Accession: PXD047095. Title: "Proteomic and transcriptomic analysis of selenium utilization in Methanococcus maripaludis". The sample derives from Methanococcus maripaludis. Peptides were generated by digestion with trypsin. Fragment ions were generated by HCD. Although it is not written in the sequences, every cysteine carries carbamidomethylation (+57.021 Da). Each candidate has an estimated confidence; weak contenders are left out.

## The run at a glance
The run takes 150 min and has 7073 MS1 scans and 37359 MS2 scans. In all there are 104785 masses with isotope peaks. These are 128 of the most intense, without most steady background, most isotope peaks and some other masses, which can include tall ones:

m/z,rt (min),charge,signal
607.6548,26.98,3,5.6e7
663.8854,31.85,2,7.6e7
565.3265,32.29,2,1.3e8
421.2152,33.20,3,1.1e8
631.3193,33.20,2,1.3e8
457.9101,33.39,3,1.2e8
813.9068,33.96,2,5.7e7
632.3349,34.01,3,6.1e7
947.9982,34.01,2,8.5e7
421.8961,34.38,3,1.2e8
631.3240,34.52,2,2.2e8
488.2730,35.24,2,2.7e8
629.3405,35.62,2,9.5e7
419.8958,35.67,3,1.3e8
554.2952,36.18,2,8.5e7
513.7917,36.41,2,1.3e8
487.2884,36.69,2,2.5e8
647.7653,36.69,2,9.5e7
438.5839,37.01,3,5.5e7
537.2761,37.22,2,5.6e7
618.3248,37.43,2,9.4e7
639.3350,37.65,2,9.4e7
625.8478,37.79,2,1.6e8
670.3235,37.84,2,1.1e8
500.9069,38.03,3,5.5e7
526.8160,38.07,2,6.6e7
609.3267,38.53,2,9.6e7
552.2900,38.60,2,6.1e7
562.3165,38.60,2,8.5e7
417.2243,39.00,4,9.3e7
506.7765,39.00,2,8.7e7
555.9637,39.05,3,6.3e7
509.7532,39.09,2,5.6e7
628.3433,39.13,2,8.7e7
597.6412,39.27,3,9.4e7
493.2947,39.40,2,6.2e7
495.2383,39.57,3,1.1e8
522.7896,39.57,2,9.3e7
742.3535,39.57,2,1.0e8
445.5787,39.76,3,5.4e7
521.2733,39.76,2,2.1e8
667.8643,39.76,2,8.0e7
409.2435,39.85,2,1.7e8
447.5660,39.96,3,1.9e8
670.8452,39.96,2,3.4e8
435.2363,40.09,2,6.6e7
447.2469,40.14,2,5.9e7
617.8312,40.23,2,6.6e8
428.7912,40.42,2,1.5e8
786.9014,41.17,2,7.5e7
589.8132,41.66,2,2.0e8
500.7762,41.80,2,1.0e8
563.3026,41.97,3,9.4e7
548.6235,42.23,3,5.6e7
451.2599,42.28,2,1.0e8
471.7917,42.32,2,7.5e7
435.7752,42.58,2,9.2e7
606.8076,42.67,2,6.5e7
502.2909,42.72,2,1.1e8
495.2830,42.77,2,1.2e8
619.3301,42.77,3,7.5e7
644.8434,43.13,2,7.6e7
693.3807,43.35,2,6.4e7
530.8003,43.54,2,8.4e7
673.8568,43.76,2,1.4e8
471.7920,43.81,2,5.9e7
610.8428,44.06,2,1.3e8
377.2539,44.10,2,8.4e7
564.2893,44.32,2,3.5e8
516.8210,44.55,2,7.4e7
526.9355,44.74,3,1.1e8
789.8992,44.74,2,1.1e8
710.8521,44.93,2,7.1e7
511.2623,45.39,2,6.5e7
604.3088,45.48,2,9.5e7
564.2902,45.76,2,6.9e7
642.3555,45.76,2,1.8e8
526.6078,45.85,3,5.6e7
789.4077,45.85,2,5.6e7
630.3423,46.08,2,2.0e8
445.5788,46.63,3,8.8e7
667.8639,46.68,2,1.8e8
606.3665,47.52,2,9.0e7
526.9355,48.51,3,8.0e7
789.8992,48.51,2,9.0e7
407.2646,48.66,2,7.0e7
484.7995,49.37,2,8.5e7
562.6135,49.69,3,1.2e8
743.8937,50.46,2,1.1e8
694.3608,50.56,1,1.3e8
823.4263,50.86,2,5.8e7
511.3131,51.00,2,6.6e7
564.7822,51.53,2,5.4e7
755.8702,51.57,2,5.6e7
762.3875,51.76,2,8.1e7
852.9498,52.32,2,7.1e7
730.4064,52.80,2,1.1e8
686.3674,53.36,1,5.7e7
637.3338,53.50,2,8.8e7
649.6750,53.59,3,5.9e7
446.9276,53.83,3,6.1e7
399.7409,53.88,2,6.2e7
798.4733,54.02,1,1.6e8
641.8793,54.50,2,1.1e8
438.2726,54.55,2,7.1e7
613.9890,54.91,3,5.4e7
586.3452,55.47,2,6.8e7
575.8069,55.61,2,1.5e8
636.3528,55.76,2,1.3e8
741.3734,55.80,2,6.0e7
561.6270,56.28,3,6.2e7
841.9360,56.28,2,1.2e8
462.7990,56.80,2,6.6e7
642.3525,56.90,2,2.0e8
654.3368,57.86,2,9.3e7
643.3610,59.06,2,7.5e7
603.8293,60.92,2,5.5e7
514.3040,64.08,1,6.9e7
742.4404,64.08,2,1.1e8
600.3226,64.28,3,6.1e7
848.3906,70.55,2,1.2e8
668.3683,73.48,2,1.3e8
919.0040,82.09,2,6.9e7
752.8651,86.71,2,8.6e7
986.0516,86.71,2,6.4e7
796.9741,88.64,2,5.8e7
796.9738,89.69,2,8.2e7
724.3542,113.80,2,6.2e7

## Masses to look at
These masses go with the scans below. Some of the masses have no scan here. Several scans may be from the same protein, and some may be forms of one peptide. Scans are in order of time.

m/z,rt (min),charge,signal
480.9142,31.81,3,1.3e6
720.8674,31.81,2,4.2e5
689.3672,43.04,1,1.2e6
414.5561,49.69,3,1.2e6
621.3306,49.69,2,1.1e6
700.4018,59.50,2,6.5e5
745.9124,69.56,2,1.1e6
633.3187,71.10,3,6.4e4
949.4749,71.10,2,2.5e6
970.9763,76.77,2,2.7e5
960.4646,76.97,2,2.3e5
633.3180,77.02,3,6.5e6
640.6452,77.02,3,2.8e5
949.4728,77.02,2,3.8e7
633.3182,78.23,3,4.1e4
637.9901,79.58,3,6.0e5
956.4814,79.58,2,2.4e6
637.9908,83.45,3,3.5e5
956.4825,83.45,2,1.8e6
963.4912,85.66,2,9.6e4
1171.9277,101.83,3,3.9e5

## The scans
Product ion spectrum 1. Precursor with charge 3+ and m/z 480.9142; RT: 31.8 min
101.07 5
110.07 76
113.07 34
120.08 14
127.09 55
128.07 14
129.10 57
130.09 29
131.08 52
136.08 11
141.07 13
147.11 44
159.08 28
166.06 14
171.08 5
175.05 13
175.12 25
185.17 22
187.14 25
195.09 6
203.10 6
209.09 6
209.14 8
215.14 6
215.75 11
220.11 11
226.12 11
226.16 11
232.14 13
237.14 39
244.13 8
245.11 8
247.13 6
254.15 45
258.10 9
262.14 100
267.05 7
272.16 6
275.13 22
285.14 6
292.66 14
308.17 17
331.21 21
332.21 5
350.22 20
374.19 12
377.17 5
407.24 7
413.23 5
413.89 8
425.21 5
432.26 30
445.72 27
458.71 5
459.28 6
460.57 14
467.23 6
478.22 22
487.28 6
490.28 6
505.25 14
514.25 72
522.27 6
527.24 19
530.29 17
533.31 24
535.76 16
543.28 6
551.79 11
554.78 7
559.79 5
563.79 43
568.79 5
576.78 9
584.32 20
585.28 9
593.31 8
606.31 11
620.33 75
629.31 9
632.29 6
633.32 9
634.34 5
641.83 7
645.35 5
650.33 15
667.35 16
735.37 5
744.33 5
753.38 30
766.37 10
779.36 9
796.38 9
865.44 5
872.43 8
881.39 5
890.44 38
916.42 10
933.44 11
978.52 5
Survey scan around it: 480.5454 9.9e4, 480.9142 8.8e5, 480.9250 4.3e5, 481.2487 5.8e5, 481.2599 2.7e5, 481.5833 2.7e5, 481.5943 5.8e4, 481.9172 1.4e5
Peptide call: GTLVHHFK[Carbamyl]TDDK
Certainty: doubtful
From: F420-non-reducing hydrogenase large subunit (HNP85_000520, A0A8T4CLH4), if the peptide is right
Explained peaks: 110.07 (H immonium); 120.08 (F immonium); 129.10 (y(1)-H2O); 130.09 (y(1)-NH3); 131.08 (a(2)); 141.07 (b(2)-H2O); 147.11 (y(1)); 159.08 (b(2)); 244.13 (y(2)-H2O); 245.11 (y(2)-NH3); 254.15 (b(3)-H2O); 262.14 (y(2)); 272.16 (b(3)); 350.22 (internal-LVH); 374.19 (internal-VHH); 377.17 (y(3)); 458.71 (y(7)-NH3(2+)); 467.23 (y(7)(2+)); 478.22 (y(4)); 487.28 (internal-LVHH); 490.28 (b(5)-H2O); 527.24 (y(8)-NH3(2+)); 535.76 (y(8)(2+)); 576.78 (y(9)-NH3(2+)); 632.29 (y(5)-NH3); 633.32 (y(10)-NH3(2+)); 641.83 (y(10)(2+)); 645.35 (b(6)); 779.36 (y(6)-NH3); 796.38 (y(6)); 916.42 (y(7)-NH3); 933.44 (y(7))

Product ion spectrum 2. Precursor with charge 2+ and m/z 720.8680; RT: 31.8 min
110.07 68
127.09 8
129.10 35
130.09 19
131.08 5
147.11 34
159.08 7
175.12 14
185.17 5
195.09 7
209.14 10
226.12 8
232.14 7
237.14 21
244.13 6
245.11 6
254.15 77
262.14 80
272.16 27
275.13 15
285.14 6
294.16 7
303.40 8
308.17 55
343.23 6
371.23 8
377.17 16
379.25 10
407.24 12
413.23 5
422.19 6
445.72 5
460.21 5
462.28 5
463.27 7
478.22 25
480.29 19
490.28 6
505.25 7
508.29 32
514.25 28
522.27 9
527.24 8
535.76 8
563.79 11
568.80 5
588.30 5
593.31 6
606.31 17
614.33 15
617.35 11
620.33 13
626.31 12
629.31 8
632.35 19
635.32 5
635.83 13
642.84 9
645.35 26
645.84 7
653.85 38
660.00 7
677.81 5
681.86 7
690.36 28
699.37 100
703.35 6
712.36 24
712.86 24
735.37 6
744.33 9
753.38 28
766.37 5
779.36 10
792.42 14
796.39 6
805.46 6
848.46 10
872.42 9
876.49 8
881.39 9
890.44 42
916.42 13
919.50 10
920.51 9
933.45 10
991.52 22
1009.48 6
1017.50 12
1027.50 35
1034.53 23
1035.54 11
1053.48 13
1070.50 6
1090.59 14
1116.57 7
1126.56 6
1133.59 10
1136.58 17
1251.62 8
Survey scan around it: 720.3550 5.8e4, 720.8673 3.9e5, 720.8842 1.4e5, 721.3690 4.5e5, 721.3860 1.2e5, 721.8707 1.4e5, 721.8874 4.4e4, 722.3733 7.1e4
Peptide call: GTLVHHFK[Carbamyl]TDDK
Certainty: doubtful
Not ruled out: [Carbamyl]-GTLVHHFKTDDK - doubtful
Positional isomers that this scan does not fully resolve.
From: F420-non-reducing hydrogenase large subunit (HNP85_000520, A0A8T4CLH4), if the peptide is right
Explained peaks under the best match: 110.07 (H immonium); 129.10 (y(1)-H2O); 130.09 (y(1)-NH3); 131.08 (a(2)); 147.11 (y(1)); 159.08 (b(2)); 244.13 (y(2)-H2O); 245.11 (y(2)-NH3); 254.15 (b(3)-H2O); 262.14 (y(2)); 272.16 (b(3)); 343.23 (a(4)); 371.23 (b(4)); 377.17 (y(3)); 422.19 (internal-HHF); 460.21 (y(4)-H2O); 478.22 (y(4)); 480.29 (a(5)); 490.28 (b(5)-H2O); 508.29 (b(5)); 527.24 (y(8)-NH3(2+)); 535.76 (y(8)(2+)); 617.35 (a(6)); 645.35 (b(6)); 712.36 (prec-NH3(2+)); 712.86 (prec-NH3(2+) 13C); 779.36 (y(6)-NH3); 792.42 (b(7)); 796.39 (y(6)); 916.42 (y(7)-NH3); 933.45 (y(7)); 1053.48 (y(8)-NH3); 1070.50 (y(8))

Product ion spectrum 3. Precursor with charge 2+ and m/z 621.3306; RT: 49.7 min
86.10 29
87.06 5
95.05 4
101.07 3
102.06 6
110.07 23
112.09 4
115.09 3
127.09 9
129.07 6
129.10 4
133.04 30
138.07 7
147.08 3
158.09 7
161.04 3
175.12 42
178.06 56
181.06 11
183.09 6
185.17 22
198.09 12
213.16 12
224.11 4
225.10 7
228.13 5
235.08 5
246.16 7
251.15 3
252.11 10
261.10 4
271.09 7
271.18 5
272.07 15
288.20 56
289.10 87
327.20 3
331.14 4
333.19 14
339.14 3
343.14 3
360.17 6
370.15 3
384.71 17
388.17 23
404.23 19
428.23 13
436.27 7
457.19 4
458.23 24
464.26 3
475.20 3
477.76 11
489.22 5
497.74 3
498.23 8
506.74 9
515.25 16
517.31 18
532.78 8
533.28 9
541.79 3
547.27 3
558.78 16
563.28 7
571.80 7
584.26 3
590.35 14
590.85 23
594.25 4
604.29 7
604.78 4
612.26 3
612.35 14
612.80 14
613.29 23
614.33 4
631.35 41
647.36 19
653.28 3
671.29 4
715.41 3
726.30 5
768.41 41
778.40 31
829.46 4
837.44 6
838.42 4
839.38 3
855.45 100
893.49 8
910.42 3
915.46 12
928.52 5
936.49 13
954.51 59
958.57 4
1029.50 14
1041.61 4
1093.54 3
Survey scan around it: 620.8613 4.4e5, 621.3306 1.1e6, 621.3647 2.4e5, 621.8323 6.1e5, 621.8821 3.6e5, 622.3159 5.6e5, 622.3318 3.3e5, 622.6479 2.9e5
Peptide call: VLNHMEMVIR
Certainty: confident
From: F420-non-reducing hydrogenase large subunit (HNP85_000520, A0A8T4CLH4)
Explained peaks: 86.10 (L/I immonium); 87.06 (N immonium); 102.06 (E immonium); 110.07 (H immonium); 112.09 (R-NH3 immonium); 158.09 (y(1)-NH3); 175.12 (y(1)); 185.17 (a(2)); 213.16 (b(2)); 271.18 (y(2)-NH3); 288.20 (y(2)); 327.20 (b(3)); 436.27 (a(4)); 458.23 (y(7)(2+)); 464.26 (b(4)); 506.74 (y(8)-NH3(2+)); 515.25 (y(8)(2+)); 563.28 (y(9)-NH3(2+)); 571.80 (y(9)(2+)); 647.36 (y(5)); 778.40 (y(6)); 915.46 (y(7)); 1029.50 (y(8))

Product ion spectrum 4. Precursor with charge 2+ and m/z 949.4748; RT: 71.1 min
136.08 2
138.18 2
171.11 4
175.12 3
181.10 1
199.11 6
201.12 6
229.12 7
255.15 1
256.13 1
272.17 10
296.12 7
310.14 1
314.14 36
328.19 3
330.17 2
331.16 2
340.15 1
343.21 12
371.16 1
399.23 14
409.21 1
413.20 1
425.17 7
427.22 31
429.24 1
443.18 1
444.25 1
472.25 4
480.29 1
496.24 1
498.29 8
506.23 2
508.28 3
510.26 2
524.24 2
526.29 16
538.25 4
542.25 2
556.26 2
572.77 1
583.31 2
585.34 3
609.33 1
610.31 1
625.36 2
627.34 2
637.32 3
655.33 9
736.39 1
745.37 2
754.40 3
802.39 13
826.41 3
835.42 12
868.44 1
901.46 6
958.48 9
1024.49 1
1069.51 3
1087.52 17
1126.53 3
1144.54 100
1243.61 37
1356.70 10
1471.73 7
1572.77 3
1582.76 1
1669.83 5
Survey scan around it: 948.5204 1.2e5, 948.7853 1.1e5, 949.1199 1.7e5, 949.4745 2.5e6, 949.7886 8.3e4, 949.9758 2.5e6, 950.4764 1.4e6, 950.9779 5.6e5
Peptide call: VEPTDLVGEGVGCLEAPR
Certainty: confident
From: F420-non-reducing hydrogenase large subunit (HNP85_000520, A0A8T4CLH4)
Explained peaks: 171.11 (internal-PT-CO); 175.12 (y(1)); 181.10 (internal-PT-H2O); 199.11 (internal-PT); 201.12 (a(2)); 229.12 (b(2)); 255.15 (y(2)-NH3); 272.17 (y(2)); 296.12 (internal-PTD-H2O); 314.14 (internal-PTD); 328.19 (internal-DLV); 330.17 (internal-TDL); 343.21 (y(3)); 399.23 (a(4)); 409.21 (b(4)-H2O); 427.22 (b(4)); 429.24 (internal-TDLV); 443.18 (internal-EPTD); 472.25 (y(4)); 524.24 (b(5)-H2O); 526.29 (internal-PTDLV); 542.25 (b(5)); 572.77 (y(11)(2+)); 583.31 (internal-PTDLVG); 585.34 (y(5)); 627.34 (a(6)); 637.32 (b(6)-H2O); 655.33 (b(6)); 736.39 (b(7)-H2O); 745.37 (y(6)); 754.40 (b(7)); 802.39 (y(7)); 826.41 (y(16)-H2O(2+)); 835.42 (y(16)(2+)); 901.46 (y(8)); 958.48 (y(9)); 1069.51 (y(10)-H2O); 1087.52 (y(10)); 1126.53 (y(11)-H2O); 1144.54 (y(11)); 1243.61 (y(12)); 1356.70 (y(13)); 1471.73 (y(14)); 1572.77 (y(15)); 1669.83 (y(16))

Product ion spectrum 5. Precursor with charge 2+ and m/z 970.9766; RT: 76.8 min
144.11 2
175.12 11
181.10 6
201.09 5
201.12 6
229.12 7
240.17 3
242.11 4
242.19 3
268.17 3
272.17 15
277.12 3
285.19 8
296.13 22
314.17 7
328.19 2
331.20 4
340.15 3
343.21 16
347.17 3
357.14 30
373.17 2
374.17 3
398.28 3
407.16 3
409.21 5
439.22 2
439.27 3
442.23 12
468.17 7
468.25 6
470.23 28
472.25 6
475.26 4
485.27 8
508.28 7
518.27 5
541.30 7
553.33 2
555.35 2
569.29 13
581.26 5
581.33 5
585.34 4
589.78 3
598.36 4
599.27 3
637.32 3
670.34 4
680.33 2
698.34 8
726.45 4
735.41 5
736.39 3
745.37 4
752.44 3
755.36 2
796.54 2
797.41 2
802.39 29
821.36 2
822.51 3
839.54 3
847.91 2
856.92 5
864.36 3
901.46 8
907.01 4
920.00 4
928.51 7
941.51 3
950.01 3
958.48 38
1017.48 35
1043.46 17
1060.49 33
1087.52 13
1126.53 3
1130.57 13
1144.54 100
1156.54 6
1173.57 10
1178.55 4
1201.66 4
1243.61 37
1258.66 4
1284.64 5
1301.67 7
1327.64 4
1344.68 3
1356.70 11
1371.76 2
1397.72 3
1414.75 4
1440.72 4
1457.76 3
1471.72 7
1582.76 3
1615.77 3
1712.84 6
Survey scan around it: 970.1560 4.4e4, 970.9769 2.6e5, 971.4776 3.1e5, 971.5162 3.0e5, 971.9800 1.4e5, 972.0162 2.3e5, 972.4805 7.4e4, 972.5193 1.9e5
Peptide call: no confident match

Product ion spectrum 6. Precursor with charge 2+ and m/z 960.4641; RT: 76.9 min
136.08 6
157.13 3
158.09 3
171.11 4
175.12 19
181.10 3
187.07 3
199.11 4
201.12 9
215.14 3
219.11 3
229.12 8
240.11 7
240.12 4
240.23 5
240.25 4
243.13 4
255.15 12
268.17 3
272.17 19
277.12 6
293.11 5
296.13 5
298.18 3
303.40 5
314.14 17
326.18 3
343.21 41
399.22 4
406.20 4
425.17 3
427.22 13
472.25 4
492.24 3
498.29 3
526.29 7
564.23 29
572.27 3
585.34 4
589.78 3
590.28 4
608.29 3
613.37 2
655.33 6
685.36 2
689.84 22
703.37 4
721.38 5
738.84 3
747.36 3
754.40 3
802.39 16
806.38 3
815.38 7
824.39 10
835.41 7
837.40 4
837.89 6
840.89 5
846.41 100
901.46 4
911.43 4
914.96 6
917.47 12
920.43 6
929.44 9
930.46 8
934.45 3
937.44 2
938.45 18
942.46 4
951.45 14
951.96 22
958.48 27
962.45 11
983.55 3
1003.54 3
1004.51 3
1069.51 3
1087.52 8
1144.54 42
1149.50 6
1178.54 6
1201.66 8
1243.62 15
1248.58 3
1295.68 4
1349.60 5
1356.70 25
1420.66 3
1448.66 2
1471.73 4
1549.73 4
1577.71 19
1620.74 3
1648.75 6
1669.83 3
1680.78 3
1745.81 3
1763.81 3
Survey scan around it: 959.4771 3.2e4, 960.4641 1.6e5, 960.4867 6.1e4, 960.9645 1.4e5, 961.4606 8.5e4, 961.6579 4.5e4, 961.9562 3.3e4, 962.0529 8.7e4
Relative to scan 4, the neutral mass is about 21.98 Da heavier. Shared peaks include scan 4's y(9), y(10), y(11), y(12), y(13), y(14), y(16) and y(16)(2+). Moved by the same mass: that scan's b(5) to 564.23.
Peptide call: VEPTDLVGEGVGCLEAPR, carrying a sodium ion in place of a proton (+21.982 Da) at an undetermined site
Certainty: fairly confident
From: F420-non-reducing hydrogenase large subunit (HNP85_000520, A0A8T4CLH4)
Explained peaks: 158.09 (y(1)-NH3); 171.11 (internal-PT-CO); 175.12 (y(1)); 181.10 (internal-PT-H2O); 187.07 (internal-GE); 199.11 (internal-PT); 201.12 (internal-DL-CO); 215.14 (internal-LE-CO); 229.12 (internal-DL); 243.13 (internal-LE); 255.15 (y(2)-NH3); 272.17 (y(2)); 296.13 (internal-PTD-H2O); 314.14 (internal-PTD); 326.18 (y(3)-NH3); 343.21 (y(3)); 399.22 (internal-LVGE); 427.22 (internal-PTDL); 472.25 (y(4)); 526.29 (internal-PTDLV); 564.23 (b(5)); 585.34 (y(5)); 802.39 (y(7)); 835.41 (y(16)(2+)); 901.46 (y(8)); 934.45 (a(9)); 951.45 (prec-H2O(2+)); 951.96 (prec-NH3(2+)); 958.48 (y(9)); 962.45 (b(9)); 1069.51 (y(10)-H2O); 1087.52 (y(10)); 1144.54 (y(11)); 1243.62 (y(12)); 1356.70 (y(13)); 1471.73 (y(14)); 1549.73 (a(15)); 1577.71 (b(15)); 1648.75 (b(16)); 1669.83 (y(16)); 1745.81 (b(17))

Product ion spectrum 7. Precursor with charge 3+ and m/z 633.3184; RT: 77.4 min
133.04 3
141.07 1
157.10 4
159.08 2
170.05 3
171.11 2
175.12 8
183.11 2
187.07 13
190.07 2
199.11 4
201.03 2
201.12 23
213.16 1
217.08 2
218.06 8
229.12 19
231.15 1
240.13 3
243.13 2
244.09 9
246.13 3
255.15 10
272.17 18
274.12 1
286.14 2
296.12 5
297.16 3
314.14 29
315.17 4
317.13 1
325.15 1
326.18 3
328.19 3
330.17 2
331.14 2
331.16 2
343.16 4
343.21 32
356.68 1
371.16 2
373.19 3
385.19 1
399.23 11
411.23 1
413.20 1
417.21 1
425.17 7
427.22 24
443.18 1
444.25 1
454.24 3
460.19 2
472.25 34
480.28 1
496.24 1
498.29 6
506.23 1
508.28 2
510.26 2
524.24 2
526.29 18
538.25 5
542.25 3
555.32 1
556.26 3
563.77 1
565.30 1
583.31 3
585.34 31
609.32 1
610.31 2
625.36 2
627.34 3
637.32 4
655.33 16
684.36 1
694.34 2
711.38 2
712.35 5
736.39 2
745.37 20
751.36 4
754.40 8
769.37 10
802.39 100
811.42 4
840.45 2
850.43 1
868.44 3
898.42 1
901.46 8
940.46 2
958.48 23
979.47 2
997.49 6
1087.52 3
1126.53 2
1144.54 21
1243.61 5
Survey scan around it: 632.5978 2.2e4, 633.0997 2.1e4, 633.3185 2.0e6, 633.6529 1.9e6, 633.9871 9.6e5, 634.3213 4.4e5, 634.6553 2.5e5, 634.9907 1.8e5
The same neutral mass as scan 4, in a different charge state, but 6 min later. Shared peaks include scan 4's y(5), y(6), y(7), y(8), y(9), y(10), y(11) and y(12).
Peptide call: VEPTDLVGEGVGCLEAPR
Certainty: confident
From: F420-non-reducing hydrogenase large subunit (HNP85_000520, A0A8T4CLH4)
Explained peaks: 133.04 (C(cam) immonium); 157.10 (internal-VG); 159.08 (internal-GE-CO); 171.11 (internal-PT-CO); 175.12 (y(1)); 187.07 (internal-GE); 190.07 (internal-GC-CO); 199.11 (internal-PT); 201.12 (a(2)); 213.16 (internal-LV); 217.08 (internal-TD); 218.06 (internal-GC); 229.12 (b(2)); 243.13 (internal-LE); 244.09 (internal-GEG); 246.13 (internal-CL-CO); 255.15 (y(2)-NH3); 272.17 (y(2)); 274.12 (internal-CL); 286.14 (internal-VGE); 296.12 (internal-PTD-H2O); 314.14 (internal-PTD); 317.13 (internal-VGC); 326.18 (y(3)-NH3); 328.19 (internal-DLV); 330.17 (internal-TDL); 331.14 (internal-GCL); 343.16 (internal-VGEG); 343.21 (y(3)); 373.19 (y(6)(2+)); 399.23 (a(4)); 411.23 (internal-LEAP); 427.22 (b(4)); 443.18 (internal-EPTD); 454.24 (y(4)-H2O); 460.19 (internal-GCLE); 472.25 (y(4)); 524.24 (b(5)-H2O); 526.29 (internal-PTDLV); 542.25 (b(5)); 563.77 (y(11)-H2O(2+)); 583.31 (internal-PTDLVG); 585.34 (y(5)); 627.34 (a(6)); 637.32 (b(6)-H2O); 655.33 (b(6)); 736.39 (b(7)-H2O); 745.37 (y(6)); 754.40 (b(7)); 802.39 (y(7)); 811.42 (b(8)); 901.46 (y(8)); 940.46 (b(9)); 958.48 (y(9)); 979.47 (b(10)-H2O); 997.49 (b(10)); 1087.52 (y(10)); 1126.53 (y(11)-H2O); 1144.54 (y(11)); 1243.61 (y(12))

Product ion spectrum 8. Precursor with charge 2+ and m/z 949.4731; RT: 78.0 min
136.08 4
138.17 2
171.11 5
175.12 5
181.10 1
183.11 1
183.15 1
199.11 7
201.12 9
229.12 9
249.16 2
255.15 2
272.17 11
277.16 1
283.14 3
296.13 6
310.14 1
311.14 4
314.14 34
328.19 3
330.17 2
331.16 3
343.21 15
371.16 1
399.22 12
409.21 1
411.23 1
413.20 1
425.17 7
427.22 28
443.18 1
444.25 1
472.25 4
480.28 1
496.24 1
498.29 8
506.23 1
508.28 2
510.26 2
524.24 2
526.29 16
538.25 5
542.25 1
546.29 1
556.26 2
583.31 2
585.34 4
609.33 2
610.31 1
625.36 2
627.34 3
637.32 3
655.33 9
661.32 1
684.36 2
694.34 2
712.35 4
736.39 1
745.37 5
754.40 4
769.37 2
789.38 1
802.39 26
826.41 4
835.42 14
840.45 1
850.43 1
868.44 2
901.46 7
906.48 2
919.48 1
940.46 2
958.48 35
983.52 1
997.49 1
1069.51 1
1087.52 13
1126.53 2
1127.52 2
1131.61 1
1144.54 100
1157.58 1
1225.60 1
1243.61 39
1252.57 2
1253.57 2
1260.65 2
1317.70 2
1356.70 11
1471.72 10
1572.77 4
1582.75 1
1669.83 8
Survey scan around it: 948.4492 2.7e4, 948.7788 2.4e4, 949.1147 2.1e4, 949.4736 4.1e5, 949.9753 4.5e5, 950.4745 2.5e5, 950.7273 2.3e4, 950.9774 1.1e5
The same neutral mass as scan 7, in a different charge state. The peaks in common include scan 7's y(5), y(6), y(7), y(8), y(9), y(10), y(11) and y(12).
Peptide call: VEPTDLVGEGVGCLEAPR
Certainty: confident
From: F420-non-reducing hydrogenase large subunit (HNP85_000520, A0A8T4CLH4)
Explained peaks: 171.11 (internal-PT-CO); 175.12 (y(1)); 181.10 (internal-PT-H2O); 199.11 (internal-PT); 201.12 (a(2)); 229.12 (b(2)); 255.15 (y(2)-NH3); 272.17 (y(2)); 296.13 (internal-PTD-H2O); 314.14 (internal-PTD); 328.19 (internal-DLV); 330.17 (internal-TDL); 343.21 (y(3)); 399.22 (a(4)); 409.21 (b(4)-H2O); 411.23 (internal-LEAP); 427.22 (b(4)); 443.18 (internal-EPTD); 472.25 (y(4)); 524.24 (b(5)-H2O); 526.29 (internal-PTDLV); 542.25 (b(5)); 583.31 (internal-PTDLVG); 585.34 (y(5)); 627.34 (a(6)); 637.32 (b(6)-H2O); 655.33 (b(6)); 736.39 (b(7)-H2O); 745.37 (y(6)); 754.40 (b(7)); 802.39 (y(7)); 826.41 (y(16)-H2O(2+)); 835.42 (y(16)(2+)); 901.46 (y(8)); 940.46 (b(9)); 958.48 (y(9)); 997.49 (b(10)); 1069.51 (y(10)-H2O); 1087.52 (y(10)); 1126.53 (y(11)-H2O); 1127.52 (y(11)-NH3); 1144.54 (y(11)); 1225.60 (y(12)-H2O); 1243.61 (y(12)); 1356.70 (y(13)); 1471.72 (y(14)); 1572.77 (y(15)); 1669.83 (y(16))

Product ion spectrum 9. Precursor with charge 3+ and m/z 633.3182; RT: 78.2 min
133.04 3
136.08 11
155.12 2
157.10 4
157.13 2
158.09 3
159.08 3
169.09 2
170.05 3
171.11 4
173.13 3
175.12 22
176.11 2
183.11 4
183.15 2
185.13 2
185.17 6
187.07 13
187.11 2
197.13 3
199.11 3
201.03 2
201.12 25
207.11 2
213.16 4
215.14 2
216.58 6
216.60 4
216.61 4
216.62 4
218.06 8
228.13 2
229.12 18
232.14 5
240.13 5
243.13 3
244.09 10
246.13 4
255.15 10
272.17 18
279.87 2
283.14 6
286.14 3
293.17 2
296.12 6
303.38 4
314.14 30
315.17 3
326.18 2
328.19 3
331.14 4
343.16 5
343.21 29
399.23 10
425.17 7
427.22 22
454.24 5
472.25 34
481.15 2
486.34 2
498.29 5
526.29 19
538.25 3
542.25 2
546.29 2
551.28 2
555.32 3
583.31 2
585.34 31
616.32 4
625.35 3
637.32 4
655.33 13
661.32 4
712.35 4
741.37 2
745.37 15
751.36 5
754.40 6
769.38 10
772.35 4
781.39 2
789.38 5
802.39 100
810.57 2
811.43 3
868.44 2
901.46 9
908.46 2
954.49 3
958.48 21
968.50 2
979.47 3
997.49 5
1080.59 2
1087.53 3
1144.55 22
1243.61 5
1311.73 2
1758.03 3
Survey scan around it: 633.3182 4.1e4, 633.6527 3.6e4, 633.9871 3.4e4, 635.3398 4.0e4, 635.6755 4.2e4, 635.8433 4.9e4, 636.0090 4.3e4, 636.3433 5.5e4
The same precursor as scan 7. Shared peaks include that scan's y(5), y(6), y(7), y(8), y(9), y(10), y(11) and y(12).
Peptide call: VEPTDLVGEGVGCLEAPR
Certainty: confident
From: F420-non-reducing hydrogenase large subunit (HNP85_000520, A0A8T4CLH4)
Explained peaks: 133.04 (C(cam) immonium); 157.10 (internal-VG); 158.09 (y(1)-NH3); 159.08 (internal-GE-CO); 171.11 (internal-PT-CO); 175.12 (y(1)); 185.17 (internal-LV-CO); 187.07 (internal-GE); 199.11 (internal-PT); 201.12 (a(2)); 213.16 (internal-LV); 215.14 (internal-LE-CO); 218.06 (internal-GC); 229.12 (b(2)); 243.13 (internal-LE); 244.09 (internal-GEG); 255.15 (y(2)-NH3); 272.17 (y(2)); 286.14 (internal-VGE); 293.17 (y(5)(2+)); 296.12 (internal-PTD-H2O); 314.14 (internal-PTD); 326.18 (y(3)-NH3); 328.19 (internal-DLV); 331.14 (internal-GCL); 343.16 (internal-VGEG); 343.21 (y(3)); 399.23 (a(4)); 427.22 (b(4)); 454.24 (y(4)-H2O); 472.25 (y(4)); 526.29 (internal-PTDLV); 542.25 (b(5)); 583.31 (internal-PTDLVG); 585.34 (y(5)); 637.32 (b(6)-H2O); 655.33 (b(6)); 745.37 (y(6)); 754.40 (b(7)); 802.39 (y(7)); 811.43 (b(8)); 901.46 (y(8)); 958.48 (y(9)); 997.49 (b(10)); 1087.53 (y(10)); 1144.55 (y(11)); 1243.61 (y(12))

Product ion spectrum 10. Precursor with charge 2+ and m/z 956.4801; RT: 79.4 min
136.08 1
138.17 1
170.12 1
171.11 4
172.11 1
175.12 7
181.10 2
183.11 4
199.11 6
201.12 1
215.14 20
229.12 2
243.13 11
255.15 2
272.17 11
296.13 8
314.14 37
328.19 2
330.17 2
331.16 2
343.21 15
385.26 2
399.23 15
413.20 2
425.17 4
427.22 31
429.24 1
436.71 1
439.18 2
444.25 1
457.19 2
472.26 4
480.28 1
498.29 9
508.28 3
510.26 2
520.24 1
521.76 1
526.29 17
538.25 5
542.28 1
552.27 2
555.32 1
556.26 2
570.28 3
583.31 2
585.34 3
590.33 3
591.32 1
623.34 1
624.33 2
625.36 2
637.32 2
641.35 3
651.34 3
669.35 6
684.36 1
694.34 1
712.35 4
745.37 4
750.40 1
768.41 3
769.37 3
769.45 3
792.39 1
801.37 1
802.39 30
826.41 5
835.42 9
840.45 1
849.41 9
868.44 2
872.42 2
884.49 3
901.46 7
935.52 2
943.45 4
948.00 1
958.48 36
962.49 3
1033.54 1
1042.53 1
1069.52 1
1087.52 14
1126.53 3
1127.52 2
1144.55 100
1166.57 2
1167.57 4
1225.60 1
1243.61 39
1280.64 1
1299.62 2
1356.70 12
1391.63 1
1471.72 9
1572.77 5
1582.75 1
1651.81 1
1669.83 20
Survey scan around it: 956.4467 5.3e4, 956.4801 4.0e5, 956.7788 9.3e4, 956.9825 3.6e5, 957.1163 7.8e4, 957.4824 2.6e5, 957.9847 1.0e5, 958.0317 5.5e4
Compared with scan 4, the neutral mass is about 14.01 Da heavier. Shared peaks include that scan's y(10), y(11), y(12), y(13), y(14), y(15), y(16) and y(16)(2+). Shifted by that mass: scan 4's b(2) to 243.13, b(5) to 556.26, b(6) to 669.35, b(7) to 768.41.
Peptide call: VE[Methyl]PTDLVGEGVGCLEAPR
Certainty: fairly confident
From: F420-non-reducing hydrogenase large subunit (HNP85_000520, A0A8T4CLH4)
Explained peaks: 171.11 (internal-PT-CO); 175.12 (y(1)); 181.10 (internal-PT-H2O); 199.11 (internal-PT); 201.12 (internal-DL-CO); 215.14 (a(2)); 229.12 (internal-DL); 243.13 (b(2)); 255.15 (y(2)-NH3); 272.17 (y(2)); 296.13 (internal-PTD-H2O); 314.14 (internal-PTD); 328.19 (internal-DLV); 330.17 (internal-TDL); 343.21 (y(3)); 399.23 (internal-LVGE); 427.22 (internal-PTDL); 429.24 (internal-TDLV); 457.19 (internal-E[Methyl]PTD); 472.26 (y(4)); 526.29 (internal-PTDLV); 538.25 (b(5)-H2O); 556.26 (b(5)); 583.31 (internal-PTDLVG); 585.34 (y(5)); 641.35 (a(6)); 651.34 (b(6)-H2O); 669.35 (b(6)); 745.37 (y(6)); 750.40 (b(7)-H2O); 768.41 (b(7)); 802.39 (y(7)); 826.41 (y(16)-H2O(2+)); 835.42 (y(16)(2+)); 901.46 (y(8)); 958.48 (y(9)); 1069.52 (y(10)-H2O); 1087.52 (y(10)); 1126.53 (y(11)-H2O); 1127.52 (y(11)-NH3); 1144.55 (y(11)); 1225.60 (y(12)-H2O); 1243.61 (y(12)); 1356.70 (y(13)); 1471.72 (y(14)); 1572.77 (y(15)); 1651.81 (y(16)-H2O); 1669.83 (y(16))

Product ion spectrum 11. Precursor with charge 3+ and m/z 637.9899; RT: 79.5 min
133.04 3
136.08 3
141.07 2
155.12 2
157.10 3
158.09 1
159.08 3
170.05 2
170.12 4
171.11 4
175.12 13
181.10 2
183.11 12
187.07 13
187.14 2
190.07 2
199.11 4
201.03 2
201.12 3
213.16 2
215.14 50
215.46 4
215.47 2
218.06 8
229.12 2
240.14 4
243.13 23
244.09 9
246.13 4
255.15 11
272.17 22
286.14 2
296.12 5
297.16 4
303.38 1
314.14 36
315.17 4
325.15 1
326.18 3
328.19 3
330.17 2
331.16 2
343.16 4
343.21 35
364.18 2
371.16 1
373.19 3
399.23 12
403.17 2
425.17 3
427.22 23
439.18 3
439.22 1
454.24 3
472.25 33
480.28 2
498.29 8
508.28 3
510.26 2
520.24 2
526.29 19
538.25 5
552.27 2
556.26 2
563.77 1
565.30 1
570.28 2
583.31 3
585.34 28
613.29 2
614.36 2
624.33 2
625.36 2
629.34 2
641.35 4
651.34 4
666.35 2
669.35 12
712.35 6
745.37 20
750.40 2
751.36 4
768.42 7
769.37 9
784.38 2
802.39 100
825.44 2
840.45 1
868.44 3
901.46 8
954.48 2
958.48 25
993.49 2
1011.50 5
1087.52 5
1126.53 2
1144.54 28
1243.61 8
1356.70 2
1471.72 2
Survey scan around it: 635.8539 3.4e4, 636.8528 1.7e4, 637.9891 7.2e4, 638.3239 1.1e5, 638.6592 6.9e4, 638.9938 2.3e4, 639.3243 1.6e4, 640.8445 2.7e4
The same neutral mass as scan 10, at another charge and at about the same time. Shared peaks include that scan's y(7), y(8), y(9), y(10), y(11), y(12), y(13) and y(14).
Peptide call: VE[Methyl]PTDLVGEGVGCLEAPR
Certainty: leaning
Not ruled out: VEPTD[Methyl]LVGEGVGCLEAPR - doubtful
Positional isomers that this scan does not fully resolve.
From: F420-non-reducing hydrogenase large subunit (HNP85_000520, A0A8T4CLH4)
Explained peaks under the best match: 133.04 (C(cam) immonium); 157.10 (internal-VG); 158.09 (y(1)-NH3); 159.08 (internal-GE-CO); 171.11 (internal-PT-CO); 175.12 (y(1)); 181.10 (internal-PT-H2O); 187.07 (internal-GE); 190.07 (internal-GC-CO); 199.11 (internal-PT); 201.12 (internal-DL-CO); 213.16 (internal-LV); 215.14 (a(2)); 218.06 (internal-GC); 229.12 (internal-DL); 243.13 (b(2)); 244.09 (internal-GEG); 255.15 (y(2)-NH3); 272.17 (y(2)); 286.14 (internal-VGE); 296.12 (internal-PTD-H2O); 314.14 (internal-PTD); 326.18 (y(3)-NH3); 328.19 (internal-DLV); 330.17 (internal-TDL); 343.16 (internal-VGEG); 343.21 (y(3)); 364.18 (y(6)-H2O(2+)); 373.19 (y(6)(2+)); 399.23 (internal-LVGE); 403.17 (internal-CLE); 427.22 (internal-PTDL); 454.24 (y(4)-H2O); 472.25 (y(4)); 526.29 (internal-PTDLV); 538.25 (b(5)-H2O); 556.26 (b(5)); 563.77 (y(11)-H2O(2+)); 583.31 (internal-PTDLVG); 585.34 (y(5)); 641.35 (a(6)); 651.34 (b(6)-H2O); 669.35 (b(6)); 745.37 (y(6)); 750.40 (b(7)-H2O); 768.42 (b(7)); 784.38 (y(7)-H2O); 802.39 (y(7)); 825.44 (b(8)); 901.46 (y(8)); 954.48 (b(9)); 958.48 (y(9)); 993.49 (b(10)-H2O); 1011.50 (b(10)); 1087.52 (y(10)); 1126.53 (y(11)-H2O); 1144.54 (y(11)); 1243.61 (y(12)); 1356.70 (y(13)); 1471.72 (y(14))

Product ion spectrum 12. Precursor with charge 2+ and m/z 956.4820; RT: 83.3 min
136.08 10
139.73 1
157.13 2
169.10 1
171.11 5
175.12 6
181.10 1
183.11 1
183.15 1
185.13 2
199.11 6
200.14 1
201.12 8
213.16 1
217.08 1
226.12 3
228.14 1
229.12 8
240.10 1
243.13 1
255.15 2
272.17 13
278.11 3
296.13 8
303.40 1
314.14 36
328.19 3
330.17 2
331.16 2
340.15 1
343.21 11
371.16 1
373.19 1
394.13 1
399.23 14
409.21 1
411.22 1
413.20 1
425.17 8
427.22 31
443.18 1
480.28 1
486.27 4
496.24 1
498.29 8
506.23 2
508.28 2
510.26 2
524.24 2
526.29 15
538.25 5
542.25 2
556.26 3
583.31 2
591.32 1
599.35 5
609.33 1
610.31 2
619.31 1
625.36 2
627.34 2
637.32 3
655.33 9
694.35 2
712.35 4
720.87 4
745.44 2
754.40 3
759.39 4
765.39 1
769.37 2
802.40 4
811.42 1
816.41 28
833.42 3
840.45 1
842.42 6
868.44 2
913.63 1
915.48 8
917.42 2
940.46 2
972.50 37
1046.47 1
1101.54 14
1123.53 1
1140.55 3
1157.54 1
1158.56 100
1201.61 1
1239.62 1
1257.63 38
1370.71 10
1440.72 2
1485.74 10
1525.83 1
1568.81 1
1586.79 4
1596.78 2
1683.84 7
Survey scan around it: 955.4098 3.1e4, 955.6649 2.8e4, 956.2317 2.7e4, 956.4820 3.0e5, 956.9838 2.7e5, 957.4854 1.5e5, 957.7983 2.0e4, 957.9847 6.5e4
Same precursor as scan 10, but 4 min later. A modification may sit on another residue here, which would move the fragments between the two sites. The peaks in common include scan 10's y(1), y(2) and y(3).
Peptide call: VEPTDLVGEGVGCLE[Methyl]APR
Certainty: fairly confident
From: F420-non-reducing hydrogenase large subunit (HNP85_000520, A0A8T4CLH4)
Explained peaks: 169.10 (internal-AP); 171.11 (internal-PT-CO); 175.12 (y(1)); 181.10 (internal-PT-H2O); 199.11 (internal-PT); 201.12 (a(2)); 213.16 (internal-LV); 217.08 (internal-TD); 229.12 (b(2)); 255.15 (y(2)-NH3); 272.17 (y(2)); 296.13 (internal-PTD-H2O); 314.14 (internal-PTD); 328.19 (internal-DLV); 330.17 (internal-TDL); 343.21 (y(3)); 399.23 (a(4)); 409.21 (b(4)-H2O); 427.22 (b(4)); 443.18 (internal-EPTD); 486.27 (y(4)); 524.24 (b(5)-H2O); 526.29 (internal-PTDLV); 542.25 (b(5)); 583.31 (internal-PTDLVG); 599.35 (y(5)); 627.34 (a(6)); 637.32 (b(6)-H2O); 655.33 (b(6)); 754.40 (b(7)); 759.39 (y(6)); 811.42 (b(8)); 816.41 (y(7)); 833.42 (y(16)-H2O(2+)); 842.42 (y(16)(2+)); 915.48 (y(8)); 940.46 (b(9)); 972.50 (y(9)); 1101.54 (y(10)); 1140.55 (y(11)-H2O); 1158.56 (y(11)); 1239.62 (y(12)-H2O); 1257.63 (y(12)); 1370.71 (y(13)); 1485.74 (y(14)); 1586.79 (y(15)); 1683.84 (y(16))

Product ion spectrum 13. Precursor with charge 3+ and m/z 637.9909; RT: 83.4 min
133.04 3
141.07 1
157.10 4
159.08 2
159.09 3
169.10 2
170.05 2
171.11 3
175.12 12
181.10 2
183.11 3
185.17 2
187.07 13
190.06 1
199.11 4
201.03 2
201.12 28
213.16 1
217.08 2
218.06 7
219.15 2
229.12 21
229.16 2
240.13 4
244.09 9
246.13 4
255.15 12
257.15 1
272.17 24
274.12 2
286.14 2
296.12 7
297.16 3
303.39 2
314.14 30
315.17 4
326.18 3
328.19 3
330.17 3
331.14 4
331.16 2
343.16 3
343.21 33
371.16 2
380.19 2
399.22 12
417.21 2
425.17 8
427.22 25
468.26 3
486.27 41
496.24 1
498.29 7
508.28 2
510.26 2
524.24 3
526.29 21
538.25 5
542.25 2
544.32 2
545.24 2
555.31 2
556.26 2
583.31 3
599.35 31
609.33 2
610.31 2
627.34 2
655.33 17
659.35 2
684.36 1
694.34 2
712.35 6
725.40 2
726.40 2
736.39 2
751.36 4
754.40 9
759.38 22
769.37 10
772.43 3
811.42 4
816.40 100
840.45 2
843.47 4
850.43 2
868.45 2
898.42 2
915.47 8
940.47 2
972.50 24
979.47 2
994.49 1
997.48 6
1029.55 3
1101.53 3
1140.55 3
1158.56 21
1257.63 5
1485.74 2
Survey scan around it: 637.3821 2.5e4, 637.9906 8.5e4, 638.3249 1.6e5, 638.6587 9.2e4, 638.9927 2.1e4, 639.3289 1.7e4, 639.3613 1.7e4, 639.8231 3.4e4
The same neutral mass as scan 12, at another charge and at about the same time. Shared peaks include scan 12's y(6), y(7), y(8), y(9), y(10), y(11), y(12) and y(14).
Peptide call: VEPTDLVGEGVGCLE[Methyl]APR
Certainty: fairly confident
From: F420-non-reducing hydrogenase large subunit (HNP85_000520, A0A8T4CLH4)
Explained peaks: 133.04 (C(cam) immonium); 157.10 (internal-VG); 159.08 (internal-GE-CO); 169.10 (internal-AP); 171.11 (internal-PT-CO); 175.12 (y(1)); 181.10 (internal-PT-H2O); 185.17 (internal-LV-CO); 187.07 (internal-GE); 190.06 (internal-GC-CO); 199.11 (internal-PT); 201.12 (a(2)); 213.16 (internal-LV); 217.08 (internal-TD); 218.06 (internal-GC); 229.12 (b(2)); 229.16 (internal-LE[Methyl]-CO); 244.09 (internal-GEG); 246.13 (internal-CL-CO); 255.15 (y(2)-NH3); 257.15 (internal-LE[Methyl]); 272.17 (y(2)); 274.12 (internal-CL); 286.14 (internal-VGE); 296.12 (internal-PTD-H2O); 314.14 (internal-PTD); 326.18 (y(3)-NH3); 328.19 (internal-DLV); 330.17 (internal-TDL); 331.14 (internal-GCL); 343.16 (internal-VGEG); 343.21 (y(3)); 380.19 (y(6)(2+)); 399.22 (a(4)); 427.22 (b(4)); 468.26 (y(4)-H2O); 486.27 (y(4)); 524.24 (b(5)-H2O); 526.29 (internal-PTDLV); 542.25 (b(5)); 583.31 (internal-PTDLVG); 599.35 (y(5)); 627.34 (a(6)); 655.33 (b(6)); 726.40 (a(7)); 736.39 (b(7)-H2O); 754.40 (b(7)); 759.38 (y(6)); 811.42 (b(8)); 816.40 (y(7)); 915.47 (y(8)); 940.47 (b(9)); 972.50 (y(9)); 979.47 (b(10)-H2O); 997.48 (b(10)); 1101.53 (y(10)); 1140.55 (y(11)-H2O); 1158.56 (y(11)); 1257.63 (y(12)); 1485.74 (y(14))

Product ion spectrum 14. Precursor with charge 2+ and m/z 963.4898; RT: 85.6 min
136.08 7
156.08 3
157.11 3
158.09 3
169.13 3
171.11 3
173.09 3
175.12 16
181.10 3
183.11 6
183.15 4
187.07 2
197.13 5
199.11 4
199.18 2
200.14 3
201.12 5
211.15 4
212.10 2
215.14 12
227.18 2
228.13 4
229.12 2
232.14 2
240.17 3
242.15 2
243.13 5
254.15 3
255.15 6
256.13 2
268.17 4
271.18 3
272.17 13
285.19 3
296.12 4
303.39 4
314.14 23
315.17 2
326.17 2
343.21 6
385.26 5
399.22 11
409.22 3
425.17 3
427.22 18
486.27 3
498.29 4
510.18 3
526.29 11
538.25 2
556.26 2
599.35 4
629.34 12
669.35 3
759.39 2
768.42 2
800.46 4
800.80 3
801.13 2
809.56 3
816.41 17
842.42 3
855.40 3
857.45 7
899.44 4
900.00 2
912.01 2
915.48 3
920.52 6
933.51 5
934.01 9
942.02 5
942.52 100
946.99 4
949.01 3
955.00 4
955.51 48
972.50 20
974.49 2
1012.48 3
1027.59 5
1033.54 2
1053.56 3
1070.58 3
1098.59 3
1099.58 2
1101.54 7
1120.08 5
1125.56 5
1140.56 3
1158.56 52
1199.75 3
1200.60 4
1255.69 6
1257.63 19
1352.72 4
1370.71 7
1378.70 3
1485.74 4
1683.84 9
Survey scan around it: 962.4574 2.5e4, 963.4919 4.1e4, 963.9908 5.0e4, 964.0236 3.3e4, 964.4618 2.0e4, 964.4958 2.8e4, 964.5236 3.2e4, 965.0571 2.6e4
Peptide call: unidentified

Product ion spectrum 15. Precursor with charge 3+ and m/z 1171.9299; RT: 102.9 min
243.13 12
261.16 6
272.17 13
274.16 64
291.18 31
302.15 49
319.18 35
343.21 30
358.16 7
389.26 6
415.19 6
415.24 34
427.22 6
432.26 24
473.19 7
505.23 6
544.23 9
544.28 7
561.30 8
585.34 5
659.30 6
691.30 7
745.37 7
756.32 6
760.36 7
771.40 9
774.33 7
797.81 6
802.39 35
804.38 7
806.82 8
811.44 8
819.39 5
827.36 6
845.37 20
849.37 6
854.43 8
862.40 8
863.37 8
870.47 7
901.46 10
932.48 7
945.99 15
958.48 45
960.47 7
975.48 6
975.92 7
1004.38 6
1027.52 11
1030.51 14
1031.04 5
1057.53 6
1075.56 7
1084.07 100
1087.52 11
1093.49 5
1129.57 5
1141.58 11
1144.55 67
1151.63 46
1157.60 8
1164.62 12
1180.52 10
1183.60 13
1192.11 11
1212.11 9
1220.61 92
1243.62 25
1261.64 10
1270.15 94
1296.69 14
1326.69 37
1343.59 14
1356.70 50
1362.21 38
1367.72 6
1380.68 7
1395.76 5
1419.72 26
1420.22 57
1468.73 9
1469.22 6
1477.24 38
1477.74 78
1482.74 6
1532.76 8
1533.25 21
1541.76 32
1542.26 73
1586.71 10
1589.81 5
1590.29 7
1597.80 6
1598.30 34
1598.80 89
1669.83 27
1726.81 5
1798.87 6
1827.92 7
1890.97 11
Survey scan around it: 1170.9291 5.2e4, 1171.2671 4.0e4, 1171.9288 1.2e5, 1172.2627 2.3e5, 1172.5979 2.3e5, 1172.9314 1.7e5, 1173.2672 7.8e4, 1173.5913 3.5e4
Against scan 4, this peptide measures about 1615.83 Da heavier. The peaks in common include scan 4's y(7), y(8), y(9), y(10), y(11), y(12), y(13) and y(16).
Peptide call: K[Carbamyl]FLEDDAIVGTDIRVEPTDLVGEGVGCLEAPR
Certainty: fairly confident
From: F420-non-reducing hydrogenase large subunit (HNP85_000520, A0A8T4CLH4)
Explained peaks: 243.13 (internal-LE); 261.16 (internal-FL); 272.17 (y(2)); 291.18 (a(2)); 302.15 (b(2)-NH3); 319.18 (b(2)); 343.21 (y(3)); 358.16 (internal-LED); 415.19 (internal-DDAI); 415.24 (b(3)-NH3); 427.22 (internal-VEPT); 432.26 (b(3)); 473.19 (internal-LEDD); 505.23 (internal-FLED); 544.28 (b(4)-NH3); 561.30 (b(4)); 585.34 (y(5)); 659.30 (b(5)-NH3); 745.37 (y(6)); 774.33 (b(6)-NH3); 802.39 (y(7)); 845.37 (b(7)-NH3); 862.40 (b(7)); 901.46 (y(8)); 958.48 (y(9)); 975.48 (b(8)); 1027.52 (y(19)(2+)); 1057.53 (b(9)-NH3); 1075.56 (y(20)-NH3(2+)); 1084.07 (y(20)(2+)); 1087.52 (y(10)); 1141.58 (y(21)(2+)); 1144.55 (y(11)); 1183.60 (y(22)-NH3(2+)); 1192.11 (y(22)(2+)); 1212.11 (y(23)-NH3(2+)); 1220.61 (y(23)(2+)); 1243.62 (y(12)); 1261.64 (y(24)-NH3(2+)); 1270.15 (y(24)(2+)); 1326.69 (y(25)(2+)); 1356.70 (y(13)); 1362.21 (y(26)(2+)); 1419.72 (y(27)(2+)); 1420.22 (y(27)(2+) 13C); 1468.73 (y(28)-NH3(2+)); 1477.24 (y(28)(2+)); 1477.74 (y(28)(2+) 13C); 1532.76 (y(29)-H2O(2+)); 1533.25 (y(29)-NH3(2+)); 1541.76 (y(29)(2+)); 1542.26 (y(29)(2+) 13C); 1598.30 (y(30)(2+)); 1598.80 (y(30)(2+) 13C); 1669.83 (y(16)); 1798.87 (y(17)); 1827.92 (b(16)-NH3)

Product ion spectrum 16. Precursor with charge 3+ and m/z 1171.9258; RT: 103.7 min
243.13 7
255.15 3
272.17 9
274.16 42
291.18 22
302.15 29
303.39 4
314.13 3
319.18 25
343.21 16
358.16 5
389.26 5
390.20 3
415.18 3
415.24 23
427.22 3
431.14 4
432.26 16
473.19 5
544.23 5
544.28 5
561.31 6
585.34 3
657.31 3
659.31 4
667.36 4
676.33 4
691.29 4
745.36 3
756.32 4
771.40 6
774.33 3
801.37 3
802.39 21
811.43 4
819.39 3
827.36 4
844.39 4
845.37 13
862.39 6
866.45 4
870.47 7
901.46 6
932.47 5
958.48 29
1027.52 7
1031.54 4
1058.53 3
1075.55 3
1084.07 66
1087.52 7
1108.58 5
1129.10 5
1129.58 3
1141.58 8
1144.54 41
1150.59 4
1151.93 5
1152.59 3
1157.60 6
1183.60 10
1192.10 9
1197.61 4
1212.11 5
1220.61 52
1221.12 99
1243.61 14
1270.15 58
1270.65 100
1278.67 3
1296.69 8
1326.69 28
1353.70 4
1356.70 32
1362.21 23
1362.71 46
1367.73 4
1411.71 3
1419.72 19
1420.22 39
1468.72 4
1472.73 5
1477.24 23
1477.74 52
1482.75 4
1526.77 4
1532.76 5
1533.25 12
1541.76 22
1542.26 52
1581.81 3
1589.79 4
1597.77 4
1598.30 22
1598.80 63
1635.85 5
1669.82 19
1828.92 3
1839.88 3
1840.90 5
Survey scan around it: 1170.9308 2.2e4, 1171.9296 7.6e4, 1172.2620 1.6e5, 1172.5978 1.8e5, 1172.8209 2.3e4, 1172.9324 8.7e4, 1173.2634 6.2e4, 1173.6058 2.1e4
Same precursor as scan 15. The peaks in common include that scan's y(23)(2+), y(24)(2+), y(25)(2+), y(26)(2+), y(27)(2+), y(28)(2+), y(29)(2+) and y(30)(2+).
Peptide call: K[Carbamyl]FLEDDAIVGTDIRVEPTDLVGEGVGCLEAPR
Certainty: fairly confident
From: F420-non-reducing hydrogenase large subunit (HNP85_000520, A0A8T4CLH4)
Explained peaks: 243.13 (internal-LE); 255.15 (y(2)-NH3); 272.17 (y(2)); 291.18 (a(2)); 302.15 (b(2)-NH3); 314.13 (internal-PTD); 319.18 (b(2)); 343.21 (y(3)); 358.16 (internal-LED); 390.20 (internal-FLE); 415.18 (internal-DDAI); 415.24 (b(3)-NH3); 427.22 (internal-VEPT); 431.14 (internal-EDDA); 432.26 (b(3)); 473.19 (internal-LEDD); 544.28 (b(4)-NH3); 561.31 (b(4)); 585.34 (y(5)); 659.31 (b(5)-NH3); 676.33 (b(5)); 745.36 (y(6)); 774.33 (b(6)-NH3); 802.39 (y(7)); 844.39 (b(7)-H2O); 845.37 (b(7)-NH3); 862.39 (b(7)); 901.46 (y(8)); 958.48 (y(9)); 1027.52 (y(19)(2+)); 1075.55 (y(20)-NH3(2+)); 1084.07 (y(20)(2+)); 1087.52 (y(10)); 1141.58 (y(21)(2+)); 1144.54 (y(11)); 1183.60 (y(22)-NH3(2+)); 1192.10 (y(22)(2+)); 1220.61 (y(23)(2+)); 1221.12 (y(23)(2+) 13C); 1243.61 (y(12)); 1270.15 (y(24)(2+)); 1270.65 (y(24)(2+) 13C); 1326.69 (y(25)(2+)); 1353.70 (y(26)-NH3(2+)); 1356.70 (y(13)); 1362.21 (y(26)(2+)); 1362.71 (y(26)(2+) 13C); 1419.72 (y(27)(2+)); 1420.22 (y(27)(2+) 13C); 1468.72 (y(28)-NH3(2+)); 1477.24 (y(28)(2+)); 1477.74 (y(28)(2+) 13C); 1532.76 (y(29)-H2O(2+)); 1533.25 (y(29)-NH3(2+)); 1541.76 (y(29)(2+)); 1542.26 (y(29)(2+) 13C); 1589.79 (y(30)-NH3(2+)); 1598.30 (y(30)(2+)); 1598.80 (y(30)(2+) 13C); 1669.82 (y(16))

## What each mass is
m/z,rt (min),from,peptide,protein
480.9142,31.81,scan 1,GTLVHHFK[Carbamyl]TDDK (only a guess),"F420-non-reducing hydrogenase large subunit (A0A8T4CLH4), if the peptide is right"
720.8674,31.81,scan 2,GTLVHHFK[Carbamyl]TDDK (only a guess),"F420-non-reducing hydrogenase large subunit (A0A8T4CLH4), if the peptide is right"
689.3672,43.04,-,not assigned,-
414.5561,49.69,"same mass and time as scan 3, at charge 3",VLNHMEMVIR,F420-non-reducing hydrogenase large subunit (A0A8T4CLH4)
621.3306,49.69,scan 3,VLNHMEMVIR,F420-non-reducing hydrogenase large subunit (A0A8T4CLH4)
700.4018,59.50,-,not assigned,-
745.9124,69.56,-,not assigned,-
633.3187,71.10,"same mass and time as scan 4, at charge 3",VEPTDLVGEGVGCLEAPR,F420-non-reducing hydrogenase large subunit (A0A8T4CLH4)
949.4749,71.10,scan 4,VEPTDLVGEGVGCLEAPR,F420-non-reducing hydrogenase large subunit (A0A8T4CLH4)
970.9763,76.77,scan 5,not assigned,-
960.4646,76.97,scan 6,"VEPTDLVGEGVGCLEAPR and a sodium ion in place of a proton (+21.982 Da), position not fixed by the fragments",F420-non-reducing hydrogenase large subunit (A0A8T4CLH4)
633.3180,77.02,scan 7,VEPTDLVGEGVGCLEAPR,F420-non-reducing hydrogenase large subunit (A0A8T4CLH4)
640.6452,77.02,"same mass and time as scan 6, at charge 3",VEPTDLVGEGVGCLEAPR with a sodium ion in place of a proton (+21.982 Da); the site is not settled,F420-non-reducing hydrogenase large subunit (A0A8T4CLH4)
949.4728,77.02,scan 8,VEPTDLVGEGVGCLEAPR,F420-non-reducing hydrogenase large subunit (A0A8T4CLH4)
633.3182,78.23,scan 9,VEPTDLVGEGVGCLEAPR,F420-non-reducing hydrogenase large subunit (A0A8T4CLH4)
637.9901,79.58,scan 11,VE[Methyl]PTDLVGEGVGCLEAPR (site uncertain),F420-non-reducing hydrogenase large subunit (A0A8T4CLH4)
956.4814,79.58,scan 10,VE[Methyl]PTDLVGEGVGCLEAPR,F420-non-reducing hydrogenase large subunit (A0A8T4CLH4)
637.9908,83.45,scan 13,VEPTDLVGEGVGCLE[Methyl]APR,F420-non-reducing hydrogenase large subunit (A0A8T4CLH4)
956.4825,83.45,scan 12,VEPTDLVGEGVGCLE[Methyl]APR,F420-non-reducing hydrogenase large subunit (A0A8T4CLH4)
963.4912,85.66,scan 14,not assigned,-
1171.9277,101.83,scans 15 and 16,K[Carbamyl]FLEDDAIVGTDIRVEPTDLVGEGVGCLEAPR,F420-non-reducing hydrogenase large subunit (A0A8T4CLH4)

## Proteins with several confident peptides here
- Scans 3, 4, 6, 7, 8, 9, 10, 11, 12, 13, 15 and 16: 3 peptides of F420-non-reducing hydrogenase large subunit (HNP85_000520, A0A8T4CLH4). These scans cover residues 344-375 and 428-437 of its 471 residues. Scans 1 and 2 may belong here too.